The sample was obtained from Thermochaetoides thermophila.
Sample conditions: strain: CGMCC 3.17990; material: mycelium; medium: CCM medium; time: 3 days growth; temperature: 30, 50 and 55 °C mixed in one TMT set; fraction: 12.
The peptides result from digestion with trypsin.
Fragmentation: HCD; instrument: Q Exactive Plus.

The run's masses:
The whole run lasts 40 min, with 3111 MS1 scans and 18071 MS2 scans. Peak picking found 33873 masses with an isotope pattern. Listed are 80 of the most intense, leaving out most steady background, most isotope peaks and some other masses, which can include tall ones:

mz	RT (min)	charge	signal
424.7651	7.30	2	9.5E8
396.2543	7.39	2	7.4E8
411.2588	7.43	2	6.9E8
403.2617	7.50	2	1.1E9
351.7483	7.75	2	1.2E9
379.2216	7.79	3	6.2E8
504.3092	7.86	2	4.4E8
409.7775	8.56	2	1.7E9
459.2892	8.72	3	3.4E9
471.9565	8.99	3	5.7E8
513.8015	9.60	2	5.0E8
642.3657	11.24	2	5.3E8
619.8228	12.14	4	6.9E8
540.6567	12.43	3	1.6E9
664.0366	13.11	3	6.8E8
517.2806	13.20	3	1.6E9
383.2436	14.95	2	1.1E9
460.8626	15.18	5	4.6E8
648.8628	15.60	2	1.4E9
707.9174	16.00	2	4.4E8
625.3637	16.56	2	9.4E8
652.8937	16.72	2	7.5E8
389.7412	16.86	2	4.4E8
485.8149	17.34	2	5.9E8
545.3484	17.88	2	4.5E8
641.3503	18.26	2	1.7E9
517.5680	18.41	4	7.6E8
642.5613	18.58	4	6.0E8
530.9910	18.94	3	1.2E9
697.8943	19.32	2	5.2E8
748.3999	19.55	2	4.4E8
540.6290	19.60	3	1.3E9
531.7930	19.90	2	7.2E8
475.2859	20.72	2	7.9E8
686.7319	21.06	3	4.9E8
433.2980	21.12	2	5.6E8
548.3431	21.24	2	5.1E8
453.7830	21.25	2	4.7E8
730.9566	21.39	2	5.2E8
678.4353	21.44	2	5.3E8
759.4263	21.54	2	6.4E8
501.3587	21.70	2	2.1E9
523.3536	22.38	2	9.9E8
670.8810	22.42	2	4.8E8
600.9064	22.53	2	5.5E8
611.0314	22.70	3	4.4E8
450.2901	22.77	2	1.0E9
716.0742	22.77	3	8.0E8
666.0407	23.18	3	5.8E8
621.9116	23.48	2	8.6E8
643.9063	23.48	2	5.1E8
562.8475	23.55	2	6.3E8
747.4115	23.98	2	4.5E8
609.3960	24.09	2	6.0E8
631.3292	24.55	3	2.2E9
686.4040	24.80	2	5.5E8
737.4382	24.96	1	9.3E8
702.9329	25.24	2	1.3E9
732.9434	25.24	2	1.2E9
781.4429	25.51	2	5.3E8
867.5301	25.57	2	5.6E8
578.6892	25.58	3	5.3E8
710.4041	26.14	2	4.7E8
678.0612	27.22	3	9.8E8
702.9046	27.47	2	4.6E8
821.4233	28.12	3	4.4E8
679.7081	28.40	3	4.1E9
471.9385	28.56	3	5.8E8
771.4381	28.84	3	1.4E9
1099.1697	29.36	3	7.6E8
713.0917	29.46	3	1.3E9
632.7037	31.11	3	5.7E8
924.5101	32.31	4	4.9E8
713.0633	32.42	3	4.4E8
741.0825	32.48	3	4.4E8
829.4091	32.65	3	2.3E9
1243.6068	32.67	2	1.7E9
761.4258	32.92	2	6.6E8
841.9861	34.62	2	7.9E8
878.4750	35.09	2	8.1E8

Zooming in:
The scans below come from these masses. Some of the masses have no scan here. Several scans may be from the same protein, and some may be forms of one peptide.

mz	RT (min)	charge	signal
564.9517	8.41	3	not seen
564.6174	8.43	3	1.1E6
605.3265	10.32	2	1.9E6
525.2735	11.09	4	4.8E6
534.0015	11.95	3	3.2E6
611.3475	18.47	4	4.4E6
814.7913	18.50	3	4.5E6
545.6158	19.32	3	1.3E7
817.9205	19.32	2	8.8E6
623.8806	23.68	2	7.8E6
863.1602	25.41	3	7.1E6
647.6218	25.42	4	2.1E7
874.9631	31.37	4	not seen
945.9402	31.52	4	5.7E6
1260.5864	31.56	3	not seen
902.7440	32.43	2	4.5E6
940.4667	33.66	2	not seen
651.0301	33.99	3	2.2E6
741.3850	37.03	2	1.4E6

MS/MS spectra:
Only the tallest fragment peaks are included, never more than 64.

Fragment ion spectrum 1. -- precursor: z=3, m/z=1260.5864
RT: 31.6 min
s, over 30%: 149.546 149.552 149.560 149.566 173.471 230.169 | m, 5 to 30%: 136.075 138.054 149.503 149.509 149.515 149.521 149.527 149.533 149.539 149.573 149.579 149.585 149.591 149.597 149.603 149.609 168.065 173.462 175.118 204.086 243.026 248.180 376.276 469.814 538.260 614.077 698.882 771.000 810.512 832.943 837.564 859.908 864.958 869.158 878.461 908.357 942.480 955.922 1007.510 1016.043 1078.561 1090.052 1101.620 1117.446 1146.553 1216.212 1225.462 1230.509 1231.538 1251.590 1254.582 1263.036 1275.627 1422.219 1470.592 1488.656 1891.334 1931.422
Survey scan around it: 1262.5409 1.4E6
ID: (tmt)-THLK(tmt)PGGWC(cam)EMQEYDAWIFSDDDSFER via the M+2 peak
ID confidence: 0.85
Competing matches: nothing close
Protein: Methyltransferase-like protein (CTHT_0072320, G0SFW0, Chaetomium thermophilum)
Identified fragments:
136.075,immonium Y
175.118,y1+
230.169,intact tag
469.814,b4++
538.260,y4+
878.461,b11++
942.480,b12++
1117.446,y9+
1230.509,y10+
1470.592,y12-NH3+

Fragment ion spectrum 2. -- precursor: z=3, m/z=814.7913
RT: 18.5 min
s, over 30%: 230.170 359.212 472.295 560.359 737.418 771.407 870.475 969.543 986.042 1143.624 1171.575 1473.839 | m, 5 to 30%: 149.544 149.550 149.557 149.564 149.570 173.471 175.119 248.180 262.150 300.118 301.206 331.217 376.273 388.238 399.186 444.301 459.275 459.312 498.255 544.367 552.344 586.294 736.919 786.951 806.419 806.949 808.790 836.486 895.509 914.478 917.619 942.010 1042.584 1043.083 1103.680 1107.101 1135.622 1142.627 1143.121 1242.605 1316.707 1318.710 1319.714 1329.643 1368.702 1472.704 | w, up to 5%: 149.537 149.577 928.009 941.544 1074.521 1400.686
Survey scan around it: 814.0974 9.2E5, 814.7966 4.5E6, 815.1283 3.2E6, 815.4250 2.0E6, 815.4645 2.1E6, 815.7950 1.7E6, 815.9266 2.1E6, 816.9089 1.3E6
ID: (tmt)-ELPSDVVPGSEGEK(tmt)PSK(tmt)
ID confidence: 0.99
Competing matches: nothing close
Protein: Nitrilase-like protein (CTHT_0015530, G0S207, Chaetomium thermophilum)
Identified fragments:
230.170,intact tag
300.118,internal-PSD
331.217,a1+
359.212,b1+
376.273,y1+
399.186,internal-PSDV
444.301,a2+
459.312,y4++
472.295,b2+
498.255,internal-PSDVV
552.344,y6++
560.359,y3+
737.418,y10++
771.407,b5+
786.951,y11++
808.790,parent-H2O+++
836.486,y12++
870.475,b6+
917.619,y4+
941.544,a7+
942.010,b14++
969.543,b7+
986.042,y15++
1042.584,y16++
1043.083,y16++ isotope
1103.680,y6+
1473.839,y10+

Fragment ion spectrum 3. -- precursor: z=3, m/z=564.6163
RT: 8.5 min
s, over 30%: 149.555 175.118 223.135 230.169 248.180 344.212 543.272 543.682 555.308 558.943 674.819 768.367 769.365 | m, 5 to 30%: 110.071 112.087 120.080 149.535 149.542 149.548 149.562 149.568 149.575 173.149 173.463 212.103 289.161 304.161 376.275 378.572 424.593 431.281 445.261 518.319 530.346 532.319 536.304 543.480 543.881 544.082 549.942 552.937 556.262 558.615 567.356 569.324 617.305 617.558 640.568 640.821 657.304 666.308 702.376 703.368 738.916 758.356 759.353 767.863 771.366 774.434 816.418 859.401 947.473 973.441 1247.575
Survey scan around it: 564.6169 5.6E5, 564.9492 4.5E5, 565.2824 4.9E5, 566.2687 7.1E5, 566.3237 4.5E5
ID: (tmt)-NPNFNTTNDNRR
ID confidence: 0.75
Competing matches: nothing close
Protein: A-kinase anchor protein 7-like phosphoesterase domain-containing protein (CTHT_0013710, G0S1I4, Chaetomium thermophilum), if the peptide is right
Identified fragments:
112.087,immonium R-NH3
120.080,immonium F
175.118,y1+
223.135,y3++
230.169,intact tag
344.212,b1+
445.261,y3+
555.308,b3+
558.615,parent-H2O+++
558.943,parent-NH3+++
657.304,y5-NH3+
666.308,y11-NH3++
674.819,y11++
702.376,b4+
758.356,y6-NH3+
816.418,b5+
859.401,y7-NH3+
973.441,y8-NH3+
1247.575,b9+

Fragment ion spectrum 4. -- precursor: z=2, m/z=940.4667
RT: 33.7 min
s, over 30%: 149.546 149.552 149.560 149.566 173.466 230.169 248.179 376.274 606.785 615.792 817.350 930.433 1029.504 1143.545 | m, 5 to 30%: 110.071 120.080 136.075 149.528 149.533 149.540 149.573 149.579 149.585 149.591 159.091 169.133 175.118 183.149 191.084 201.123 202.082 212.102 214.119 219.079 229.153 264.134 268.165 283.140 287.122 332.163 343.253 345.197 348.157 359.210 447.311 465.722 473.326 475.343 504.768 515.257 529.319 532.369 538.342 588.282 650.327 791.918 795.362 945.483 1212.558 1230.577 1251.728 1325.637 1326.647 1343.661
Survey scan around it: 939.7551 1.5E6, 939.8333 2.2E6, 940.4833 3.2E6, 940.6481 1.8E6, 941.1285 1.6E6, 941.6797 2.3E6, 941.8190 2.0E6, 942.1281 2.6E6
ID: no confident match

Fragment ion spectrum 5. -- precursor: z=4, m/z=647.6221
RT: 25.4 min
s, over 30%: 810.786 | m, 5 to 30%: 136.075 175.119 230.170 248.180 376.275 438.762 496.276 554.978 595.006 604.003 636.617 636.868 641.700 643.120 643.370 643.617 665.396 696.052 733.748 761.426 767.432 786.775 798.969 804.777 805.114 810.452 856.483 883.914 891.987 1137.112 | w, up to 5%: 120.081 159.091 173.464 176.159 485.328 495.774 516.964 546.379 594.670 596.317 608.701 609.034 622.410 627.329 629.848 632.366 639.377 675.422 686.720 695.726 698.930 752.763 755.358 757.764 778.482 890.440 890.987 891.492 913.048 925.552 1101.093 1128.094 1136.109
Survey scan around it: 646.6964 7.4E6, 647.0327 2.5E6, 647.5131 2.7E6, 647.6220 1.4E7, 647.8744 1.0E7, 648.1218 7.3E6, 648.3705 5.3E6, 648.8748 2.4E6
ID: (tmt)-SSK(tmt)DDAEK(tmt)NFIYLTIR
ID confidence: 0.99
Competing matches: nothing close
Protein: Putative Co-chaperone protein (CTHT_0005590, G0RY65, Chaetomium thermophilum)
Identified fragments:
120.081,immonium F
136.075,immonium Y
175.119,y1+
230.170,intact tag
438.762,b4++
496.276,b5++
516.964,b8+++
554.978,b9+++
596.317,b7++
604.003,b10+++
641.700,b11+++
643.120,parent-H2O++++
643.370,parent-NH3++++
643.617,parent-NH3++++ isotope
665.396,y5+
696.052,b12+++
698.930,y9++
733.748,b13+++
757.764,y15+++
767.432,b14+++
778.482,y6+
798.969,y11++
856.483,y12++
925.552,y7+

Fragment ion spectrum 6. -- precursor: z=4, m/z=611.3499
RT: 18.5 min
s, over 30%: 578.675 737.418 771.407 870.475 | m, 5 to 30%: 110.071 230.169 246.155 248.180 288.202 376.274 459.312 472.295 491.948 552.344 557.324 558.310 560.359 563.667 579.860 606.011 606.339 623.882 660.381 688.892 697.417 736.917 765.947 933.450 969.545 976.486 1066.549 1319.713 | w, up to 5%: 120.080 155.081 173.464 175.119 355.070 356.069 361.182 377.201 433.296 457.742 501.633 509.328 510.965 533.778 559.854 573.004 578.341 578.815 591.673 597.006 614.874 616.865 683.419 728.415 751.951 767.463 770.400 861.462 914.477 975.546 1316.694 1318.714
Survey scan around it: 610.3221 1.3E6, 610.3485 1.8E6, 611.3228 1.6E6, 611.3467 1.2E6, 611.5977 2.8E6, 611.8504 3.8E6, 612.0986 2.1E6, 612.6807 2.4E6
Same neutral mass as scan 2, in a different charge state and at about the same time. Recurring here: that scan's b5+, b6+, b7+, y1+, y3+, y4++, y6++ and y10++.
ID: (tmt)-ELPSDVVPGSEGEK(tmt)PSK(tmt)
ID confidence: 0.90
Competing matches: nothing close
Protein: Nitrilase-like protein (CTHT_0015530, G0S207, Chaetomium thermophilum)
Identified fragments:
155.081,internal-PG
230.169,intact tag
376.274,y1+
459.312,y4++
472.295,b2+
491.948,y10+++
552.344,y6++
560.359,y3+
616.865,y7++
660.381,y8++
688.892,y9++
728.415,y10-H2O++
737.418,y10++
771.407,b5+
870.475,b6+
969.545,b7+

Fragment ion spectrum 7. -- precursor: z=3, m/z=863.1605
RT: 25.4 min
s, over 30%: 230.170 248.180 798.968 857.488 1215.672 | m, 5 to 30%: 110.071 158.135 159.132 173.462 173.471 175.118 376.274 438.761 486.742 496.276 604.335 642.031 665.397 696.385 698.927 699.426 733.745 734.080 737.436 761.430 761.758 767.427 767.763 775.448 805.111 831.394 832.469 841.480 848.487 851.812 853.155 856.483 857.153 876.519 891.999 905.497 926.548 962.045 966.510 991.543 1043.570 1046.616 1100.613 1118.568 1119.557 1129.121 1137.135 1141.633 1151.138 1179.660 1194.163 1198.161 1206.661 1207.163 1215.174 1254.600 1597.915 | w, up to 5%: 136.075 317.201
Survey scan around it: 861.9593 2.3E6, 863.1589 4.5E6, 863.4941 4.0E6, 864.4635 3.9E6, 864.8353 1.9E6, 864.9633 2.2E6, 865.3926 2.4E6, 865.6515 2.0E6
Same neutral mass as scan 5, at another charge and at about the same time. The peaks in common include scan 5's b4++, b5++, y1+, y5+, y9++, y11++ and y12++.
ID: (tmt)-SSK(tmt)DDAEK(tmt)NFIYLTIR
ID confidence: 0.99
Competing matches: nothing close
Protein: Putative Co-chaperone protein (CTHT_0005590, G0RY65, Chaetomium thermophilum)
Identified fragments:
136.075,immonium Y
175.118,y1+
230.170,intact tag
317.201,b1+
438.761,b4++
496.276,b5++
665.397,y5+
698.927,y9++
699.426,y9++ isotope
798.968,y11++
856.483,y12++
857.153,parent-H2O+++
857.488,parent-NH3+++
876.519,b4+
905.497,b10++
962.045,b11++
991.543,b5+
1043.570,b12++
1141.633,b14-H2O++

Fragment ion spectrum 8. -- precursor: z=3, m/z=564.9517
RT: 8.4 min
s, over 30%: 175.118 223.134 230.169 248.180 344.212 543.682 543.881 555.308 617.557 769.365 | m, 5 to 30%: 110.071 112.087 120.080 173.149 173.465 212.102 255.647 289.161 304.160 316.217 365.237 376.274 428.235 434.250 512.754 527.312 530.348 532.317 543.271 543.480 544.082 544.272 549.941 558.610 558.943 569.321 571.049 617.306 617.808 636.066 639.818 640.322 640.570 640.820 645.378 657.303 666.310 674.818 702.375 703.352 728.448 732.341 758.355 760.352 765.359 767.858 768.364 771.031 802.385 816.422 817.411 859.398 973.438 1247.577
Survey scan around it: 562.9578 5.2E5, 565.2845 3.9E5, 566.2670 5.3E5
ID: (tmt)-NPNFNTTNDNRR via the M+1 peak
ID confidence: 0.99
Competing matches: nothing close
Protein: A-kinase anchor protein 7-like phosphoesterase domain-containing protein (CTHT_0013710, G0S1I4, Chaetomium thermophilum)
Identified fragments:
112.087,immonium R-NH3
120.080,immonium F
175.118,y1+
223.134,y3++
230.169,intact tag
316.217,a1+
344.212,b1+
428.235,y3-NH3+
527.312,a3+
555.308,b3+
558.610,parent-H2O+++
558.943,parent-NH3+++
657.303,y5-NH3+
666.310,y11-NH3++
674.818,y11++
702.375,b4+
758.355,y6-NH3+
816.422,b5+
859.398,y7-NH3+
973.438,y8-NH3+
1247.577,b9+

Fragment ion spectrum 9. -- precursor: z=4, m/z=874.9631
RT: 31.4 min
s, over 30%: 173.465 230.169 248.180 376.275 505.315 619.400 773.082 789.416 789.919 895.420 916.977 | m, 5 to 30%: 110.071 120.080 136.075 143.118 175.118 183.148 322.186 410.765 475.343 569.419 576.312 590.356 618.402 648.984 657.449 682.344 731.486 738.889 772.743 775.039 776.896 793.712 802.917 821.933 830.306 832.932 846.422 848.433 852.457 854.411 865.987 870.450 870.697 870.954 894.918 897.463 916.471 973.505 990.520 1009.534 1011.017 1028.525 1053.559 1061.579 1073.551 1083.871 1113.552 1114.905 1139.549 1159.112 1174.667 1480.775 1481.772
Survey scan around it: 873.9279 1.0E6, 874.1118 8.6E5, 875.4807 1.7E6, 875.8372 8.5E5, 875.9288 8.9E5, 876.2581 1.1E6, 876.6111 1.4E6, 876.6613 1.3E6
ID: (tmt)-LLLHGGLYTAPLNIPAEESDAWGRPVGDFR via the M+3 peak
ID confidence: 0.45
Competing matches: (tmt)-LLLHGGLYTAPLN(deam)IPAEESDAWGRPVGDFR via the M+2 peak - 0.10
Protein: Methyltransferase-like protein (CTHT_0072320, G0SFW0, Chaetomium thermophilum), if the peptide is right
Identified fragments, taking the likeliest candidate:
110.071,immonium H
120.080,immonium F
136.075,immonium Y
175.118,y1+
230.169,intact tag
322.186,y2+
410.765,b6++
569.419,b3+
590.356,b9-H2O++
854.411,y23+++
894.918,y16++
895.420,y16++ isotope
1113.552,y20++
1159.112,b20-NH3++

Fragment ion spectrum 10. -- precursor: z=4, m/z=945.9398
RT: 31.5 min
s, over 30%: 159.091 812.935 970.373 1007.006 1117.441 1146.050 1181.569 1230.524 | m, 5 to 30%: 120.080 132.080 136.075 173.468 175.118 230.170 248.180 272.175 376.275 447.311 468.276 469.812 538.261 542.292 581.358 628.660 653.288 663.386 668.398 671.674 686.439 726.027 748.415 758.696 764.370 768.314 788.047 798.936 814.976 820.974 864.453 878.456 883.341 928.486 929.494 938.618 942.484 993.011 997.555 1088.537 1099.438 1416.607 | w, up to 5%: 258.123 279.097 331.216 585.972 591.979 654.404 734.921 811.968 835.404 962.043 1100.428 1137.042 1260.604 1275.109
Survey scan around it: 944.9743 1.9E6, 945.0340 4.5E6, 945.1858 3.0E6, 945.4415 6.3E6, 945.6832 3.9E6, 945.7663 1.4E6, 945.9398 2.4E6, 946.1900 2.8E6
ID: (tmt)-THLK(tmt)PGGWC(cam)EMQEYDAWIFSDDDSFER via the M+3 peak
ID confidence: 0.99
Competing matches: nothing close
Protein: Methyltransferase-like protein (CTHT_0072320, G0SFW0, Chaetomium thermophilum)
Identified fragments:
120.080,immonium F
136.075,immonium Y
159.091,immonium W
175.118,y1+
230.170,intact tag
258.123,internal-AW
279.097,internal-YD
331.216,b1+
468.276,b2+
469.812,b4++
538.261,y4+
542.292,b10+++
581.358,b3+
585.972,b11+++
628.660,b12+++
653.288,y5+
668.398,b8++
671.674,b13+++
726.027,b14+++
748.415,b9++
764.370,b15+++
768.314,y6+
788.047,b16+++
812.935,b10++
878.456,b11++
883.341,y7+
938.618,b4+
942.484,b12++
970.373,y8+
1007.006,b13++
1088.537,b14++
1099.438,y9-H2O+
1117.441,y9+
1137.042,b15-H2O++
1146.050,b15++
1181.569,b16++
1230.524,y10+
1416.607,y11+

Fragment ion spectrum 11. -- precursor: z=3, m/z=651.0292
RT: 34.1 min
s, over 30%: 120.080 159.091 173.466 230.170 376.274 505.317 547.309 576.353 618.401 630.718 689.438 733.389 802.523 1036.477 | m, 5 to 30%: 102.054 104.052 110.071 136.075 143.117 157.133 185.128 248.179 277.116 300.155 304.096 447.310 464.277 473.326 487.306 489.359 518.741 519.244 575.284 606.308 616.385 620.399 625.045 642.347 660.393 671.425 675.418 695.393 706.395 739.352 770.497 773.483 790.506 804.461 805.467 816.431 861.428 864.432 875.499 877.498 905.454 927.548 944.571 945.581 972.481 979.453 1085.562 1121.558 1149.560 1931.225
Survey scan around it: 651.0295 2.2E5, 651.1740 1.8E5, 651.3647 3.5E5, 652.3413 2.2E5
ID: (tmt)-M(ox)VAWMDGILAIEK(tmt)
ID confidence: 0.99
Competing matches: nothing close
Protein: U3 snoRNP protein (CTHT_0020090, G0S387, Chaetomium thermophilum)
Identified fragments:
102.054,immonium E
104.052,immonium M
157.133,internal-LA-CO
159.091,immonium W
185.128,internal-LA
230.170,intact tag
304.096,internal-MDG
376.274,y1+
487.306,y2-H2O+
505.317,y2+
547.309,b3+
618.401,y3+
671.425,y4-H2O+
689.438,y4+
733.389,b4+
802.523,y5+
864.432,b5+
972.481,b7-CH4SO+
979.453,b6+
1036.477,b7+
1085.562,b8-CH4SO+
1121.558,a8+
1149.560,b8+

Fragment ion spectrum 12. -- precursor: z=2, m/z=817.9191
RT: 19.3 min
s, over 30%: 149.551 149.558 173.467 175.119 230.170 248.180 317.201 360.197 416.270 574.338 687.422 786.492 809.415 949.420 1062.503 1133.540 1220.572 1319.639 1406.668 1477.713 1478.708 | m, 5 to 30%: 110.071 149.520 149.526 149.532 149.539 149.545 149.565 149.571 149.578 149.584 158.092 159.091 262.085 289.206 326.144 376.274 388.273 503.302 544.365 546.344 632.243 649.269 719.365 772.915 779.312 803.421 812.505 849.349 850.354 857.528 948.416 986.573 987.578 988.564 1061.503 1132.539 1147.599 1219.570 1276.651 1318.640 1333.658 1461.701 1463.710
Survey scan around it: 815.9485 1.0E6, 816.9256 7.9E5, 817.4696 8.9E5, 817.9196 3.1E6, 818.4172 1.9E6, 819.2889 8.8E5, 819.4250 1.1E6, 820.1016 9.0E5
ID: (tmt)-SVSAIVAEC(cam)EGQR
ID confidence: 0.99
Competing matches: nothing close
Protein: Uncharacterized protein (CTHT_0030950, G0S472, Chaetomium thermophilum)
Identified fragments:
158.092,y1-NH3+
175.119,y1+
230.170,intact tag
289.206,a1+
317.201,b1+
360.197,y3+
388.273,a2+
416.270,b2+
503.302,b3+
546.344,a4+
574.338,b4+
632.243,y5-NH3+
649.269,y5+
687.422,b5+
786.492,b6+
849.349,y7+
850.354,y7+ isotope
857.528,b7+
948.416,y8+
986.573,b8+
1061.503,y9+
1132.539,y10+
1219.570,y11+
1318.640,y12+

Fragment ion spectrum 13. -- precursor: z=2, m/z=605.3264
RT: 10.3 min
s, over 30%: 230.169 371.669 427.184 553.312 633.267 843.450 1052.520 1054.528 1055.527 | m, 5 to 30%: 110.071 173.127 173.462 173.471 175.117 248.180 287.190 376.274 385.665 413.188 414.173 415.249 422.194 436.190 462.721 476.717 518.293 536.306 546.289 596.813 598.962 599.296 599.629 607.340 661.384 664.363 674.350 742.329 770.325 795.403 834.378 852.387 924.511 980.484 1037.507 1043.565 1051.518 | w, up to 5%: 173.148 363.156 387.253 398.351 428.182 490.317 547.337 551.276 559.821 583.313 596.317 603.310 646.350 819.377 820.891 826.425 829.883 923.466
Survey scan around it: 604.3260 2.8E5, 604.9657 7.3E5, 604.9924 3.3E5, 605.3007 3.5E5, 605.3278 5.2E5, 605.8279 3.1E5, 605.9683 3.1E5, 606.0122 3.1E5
ID: (tmt)-GQMGAC(cam)K(tmt)
ID confidence: 0.90
Competing matches: nothing close
Protein: Putative vacuolar-protein sorting-associated protein (CTHT_0026570, G0S6K8, Chaetomium thermophilum)
Identified fragments:
230.169,intact tag
287.190,b1+
376.274,y1+
387.253,a2+
415.249,b2+
518.293,a3+
536.306,y2+
546.289,b3+
596.317,parent-H2O++
596.813,parent-NH3++
603.310,b4+
607.340,y3+
646.350,y4-H2O+
664.363,y4+
674.350,b5+
795.403,y5+
834.378,b6+
923.466,y6+

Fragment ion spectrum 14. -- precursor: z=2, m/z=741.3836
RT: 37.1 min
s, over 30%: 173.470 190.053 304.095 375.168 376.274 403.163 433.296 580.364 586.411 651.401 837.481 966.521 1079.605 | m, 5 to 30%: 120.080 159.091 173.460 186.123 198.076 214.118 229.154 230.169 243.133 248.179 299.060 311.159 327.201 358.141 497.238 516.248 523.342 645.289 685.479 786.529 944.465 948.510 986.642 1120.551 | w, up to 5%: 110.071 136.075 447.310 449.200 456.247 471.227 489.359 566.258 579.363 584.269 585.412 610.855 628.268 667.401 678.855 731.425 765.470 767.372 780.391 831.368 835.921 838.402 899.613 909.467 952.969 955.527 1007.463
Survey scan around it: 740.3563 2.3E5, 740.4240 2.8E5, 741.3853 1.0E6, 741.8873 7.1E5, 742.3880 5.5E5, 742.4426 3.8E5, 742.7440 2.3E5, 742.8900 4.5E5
ID: (ac)-M(ox)NVLEWAFGK(tmt)
ID confidence: 0.99
Competing matches: nothing close
Protein: Putative vacuolar-protein sorting-associated protein (CTHT_0026570, G0S6K8, Chaetomium thermophilum)
Identified fragments:
120.080,immonium F
159.091,immonium W
186.123,internal-NV-CO
190.053,b1+
214.118,internal-NV
230.169,intact tag
243.133,internal-LE
304.095,b2+
327.201,internal-NVL
375.168,a3+
376.274,y1+
403.163,b3+
433.296,y2+
456.247,internal-NVLE
516.248,b4+
580.364,y3+
628.268,b5-NH3+
645.289,b5+
651.401,y4+
767.372,b6-CH4SO+
831.368,b6+
837.481,y5+
838.402,b7-CH4SO+
948.510,y6-H2O+
966.521,y6+
1079.605,y7+

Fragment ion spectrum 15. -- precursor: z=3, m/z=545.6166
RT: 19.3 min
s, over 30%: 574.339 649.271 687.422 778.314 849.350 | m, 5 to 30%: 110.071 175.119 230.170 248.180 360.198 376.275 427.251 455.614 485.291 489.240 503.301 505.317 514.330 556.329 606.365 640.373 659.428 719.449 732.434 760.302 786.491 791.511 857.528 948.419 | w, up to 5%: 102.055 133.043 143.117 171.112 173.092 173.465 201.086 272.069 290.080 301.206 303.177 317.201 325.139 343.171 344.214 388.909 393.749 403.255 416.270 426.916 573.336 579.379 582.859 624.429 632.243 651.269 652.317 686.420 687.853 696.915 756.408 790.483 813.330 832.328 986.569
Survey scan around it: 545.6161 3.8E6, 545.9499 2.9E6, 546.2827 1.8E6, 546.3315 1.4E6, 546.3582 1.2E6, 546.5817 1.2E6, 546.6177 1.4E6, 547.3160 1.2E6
The same neutral mass as scan 12, in a different charge state and at about the same time. Shared peaks include that scan's b6+, b7+, b8+, y1+, y3+, y5+, y7+ and y8+.
ID: (tmt)-SVSAIVAEC(cam)EGQR
ID confidence: 0.99
Competing matches: nothing close
Protein: Uncharacterized protein (CTHT_0030950, G0S472, Chaetomium thermophilum)
Identified fragments:
102.055,immonium E
133.043,immonium C(cam)
143.117,internal-VA-CO
171.112,internal-VA
173.092,internal-AE-CO
175.119,y1+
201.086,internal-AE
230.170,intact tag
272.069,internal-EC(cam)-H2O
290.080,internal-EC(cam)
303.177,y2+
317.201,b1+
325.139,y5++
343.171,y3-NH3+
360.198,y3+
416.270,b2+
485.291,b3-H2O+
489.240,y4+
503.301,b3+
556.329,b4-H2O+
574.339,b4+
632.243,y5-NH3+
649.271,y5+
659.428,a5+
687.422,b5+
760.302,y6-H2O+
778.314,y6+
786.491,b6+
832.328,y7-NH3+
849.350,y7+
857.528,b7+
948.419,y8+
986.569,b8+

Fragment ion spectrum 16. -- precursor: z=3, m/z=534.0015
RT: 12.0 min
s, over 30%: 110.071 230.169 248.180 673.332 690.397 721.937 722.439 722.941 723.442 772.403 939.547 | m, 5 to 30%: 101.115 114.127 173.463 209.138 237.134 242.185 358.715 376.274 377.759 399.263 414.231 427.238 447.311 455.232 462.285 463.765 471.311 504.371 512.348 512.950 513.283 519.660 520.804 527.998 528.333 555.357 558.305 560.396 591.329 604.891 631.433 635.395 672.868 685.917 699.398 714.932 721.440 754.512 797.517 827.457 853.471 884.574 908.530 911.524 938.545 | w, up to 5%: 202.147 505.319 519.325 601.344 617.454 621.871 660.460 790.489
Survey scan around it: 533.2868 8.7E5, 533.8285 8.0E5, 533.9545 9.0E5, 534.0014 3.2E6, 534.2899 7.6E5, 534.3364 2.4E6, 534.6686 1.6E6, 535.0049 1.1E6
ID: (tmt)-TAASRPGVAIAK(tmt)
ID confidence: 0.99
Competing matches: nothing close
Protein: Histone H3-like centromeric protein CSE4 (CTHT_0023890, G0S530, Chaetomium thermophilum)
Identified fragments:
230.169,intact tag
358.715,b5++
376.274,y1+
427.238,b7-NH3++
447.311,y2+
520.804,b9++
527.998,parent-H2O+++
528.333,parent-H2O+++ isotope
555.357,y9-H2O++
560.396,y3+
631.433,y4+
635.395,y11++
699.398,b5-NH3+
853.471,b7-NH3+
884.574,y7+

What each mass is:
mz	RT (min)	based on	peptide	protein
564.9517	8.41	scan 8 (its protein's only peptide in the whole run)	(tmt)-NPNFNTTNDNRR via the M+1 peak	A-kinase anchor protein 7-like phosphoesterase domain-containing protein (G0S1I4) (rests on one peptide)
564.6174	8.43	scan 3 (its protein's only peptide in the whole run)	(tmt)-NPNFNTTNDNRR (uncertain)	A-kinase anchor protein 7-like phosphoesterase domain-containing protein (G0S1I4), if the peptide is right (rests on one peptide)
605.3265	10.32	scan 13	(tmt)-GQMGAC(cam)K(tmt)	Putative vacuolar-protein sorting-associated protein (G0S6K8)
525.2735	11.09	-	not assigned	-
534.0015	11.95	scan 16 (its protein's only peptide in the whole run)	(tmt)-TAASRPGVAIAK(tmt)	Histone H3-like centromeric protein CSE4 (G0S530) (rests on one peptide)
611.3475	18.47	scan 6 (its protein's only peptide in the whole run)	(tmt)-ELPSDVVPGSEGEK(tmt)PSK(tmt)	Nitrilase-like protein (G0S207) (rests on one peptide)
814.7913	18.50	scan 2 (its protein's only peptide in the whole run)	(tmt)-ELPSDVVPGSEGEK(tmt)PSK(tmt)	Nitrilase-like protein (G0S207) (rests on one peptide)
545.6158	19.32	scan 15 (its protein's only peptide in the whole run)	(tmt)-SVSAIVAEC(cam)EGQR	Uncharacterized protein (G0S472) (rests on one peptide)
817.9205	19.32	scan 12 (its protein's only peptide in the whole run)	(tmt)-SVSAIVAEC(cam)EGQR	Uncharacterized protein (G0S472) (rests on one peptide)
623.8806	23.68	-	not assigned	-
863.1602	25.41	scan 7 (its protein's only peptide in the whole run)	(tmt)-SSK(tmt)DDAEK(tmt)NFIYLTIR	Putative Co-chaperone protein (G0RY65) (rests on one peptide)
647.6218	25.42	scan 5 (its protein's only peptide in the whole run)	(tmt)-SSK(tmt)DDAEK(tmt)NFIYLTIR	Putative Co-chaperone protein (G0RY65) (rests on one peptide)
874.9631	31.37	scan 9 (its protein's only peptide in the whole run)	(tmt)-LLLHGGLYTAPLNIPAEESDAWGRPVGDFR via the M+3 peak (only a guess)	Methyltransferase-like protein (G0SFW0), if the peptide is right (rests on one peptide)
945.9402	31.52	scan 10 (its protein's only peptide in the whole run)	(tmt)-THLK(tmt)PGGWC(cam)EMQEYDAWIFSDDDSFER via the M+3 peak	Methyltransferase-like protein (G0SFW0) (rests on one peptide)
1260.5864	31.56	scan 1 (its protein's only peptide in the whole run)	(tmt)-THLK(tmt)PGGWC(cam)EMQEYDAWIFSDDDSFER via the M+2 peak	Methyltransferase-like protein (G0SFW0) (rests on one peptide)
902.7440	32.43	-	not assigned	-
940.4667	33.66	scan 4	not assigned	-
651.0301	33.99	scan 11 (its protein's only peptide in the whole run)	(tmt)-M(ox)VAWMDGILAIEK(tmt)	U3 snoRNP protein (G0S387) (rests on one peptide)
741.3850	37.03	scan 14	(ac)-M(ox)NVLEWAFGK(tmt)	Putative vacuolar-protein sorting-associated protein (G0S6K8)

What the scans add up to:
- Scans 13 and 14: 2 peptides of Putative vacuolar-protein sorting-associated protein (CTHT_0026570, G0S6K8, Chaetomium thermophilum). These scans cover residues 1-10 and 57-63 of its 224 residues.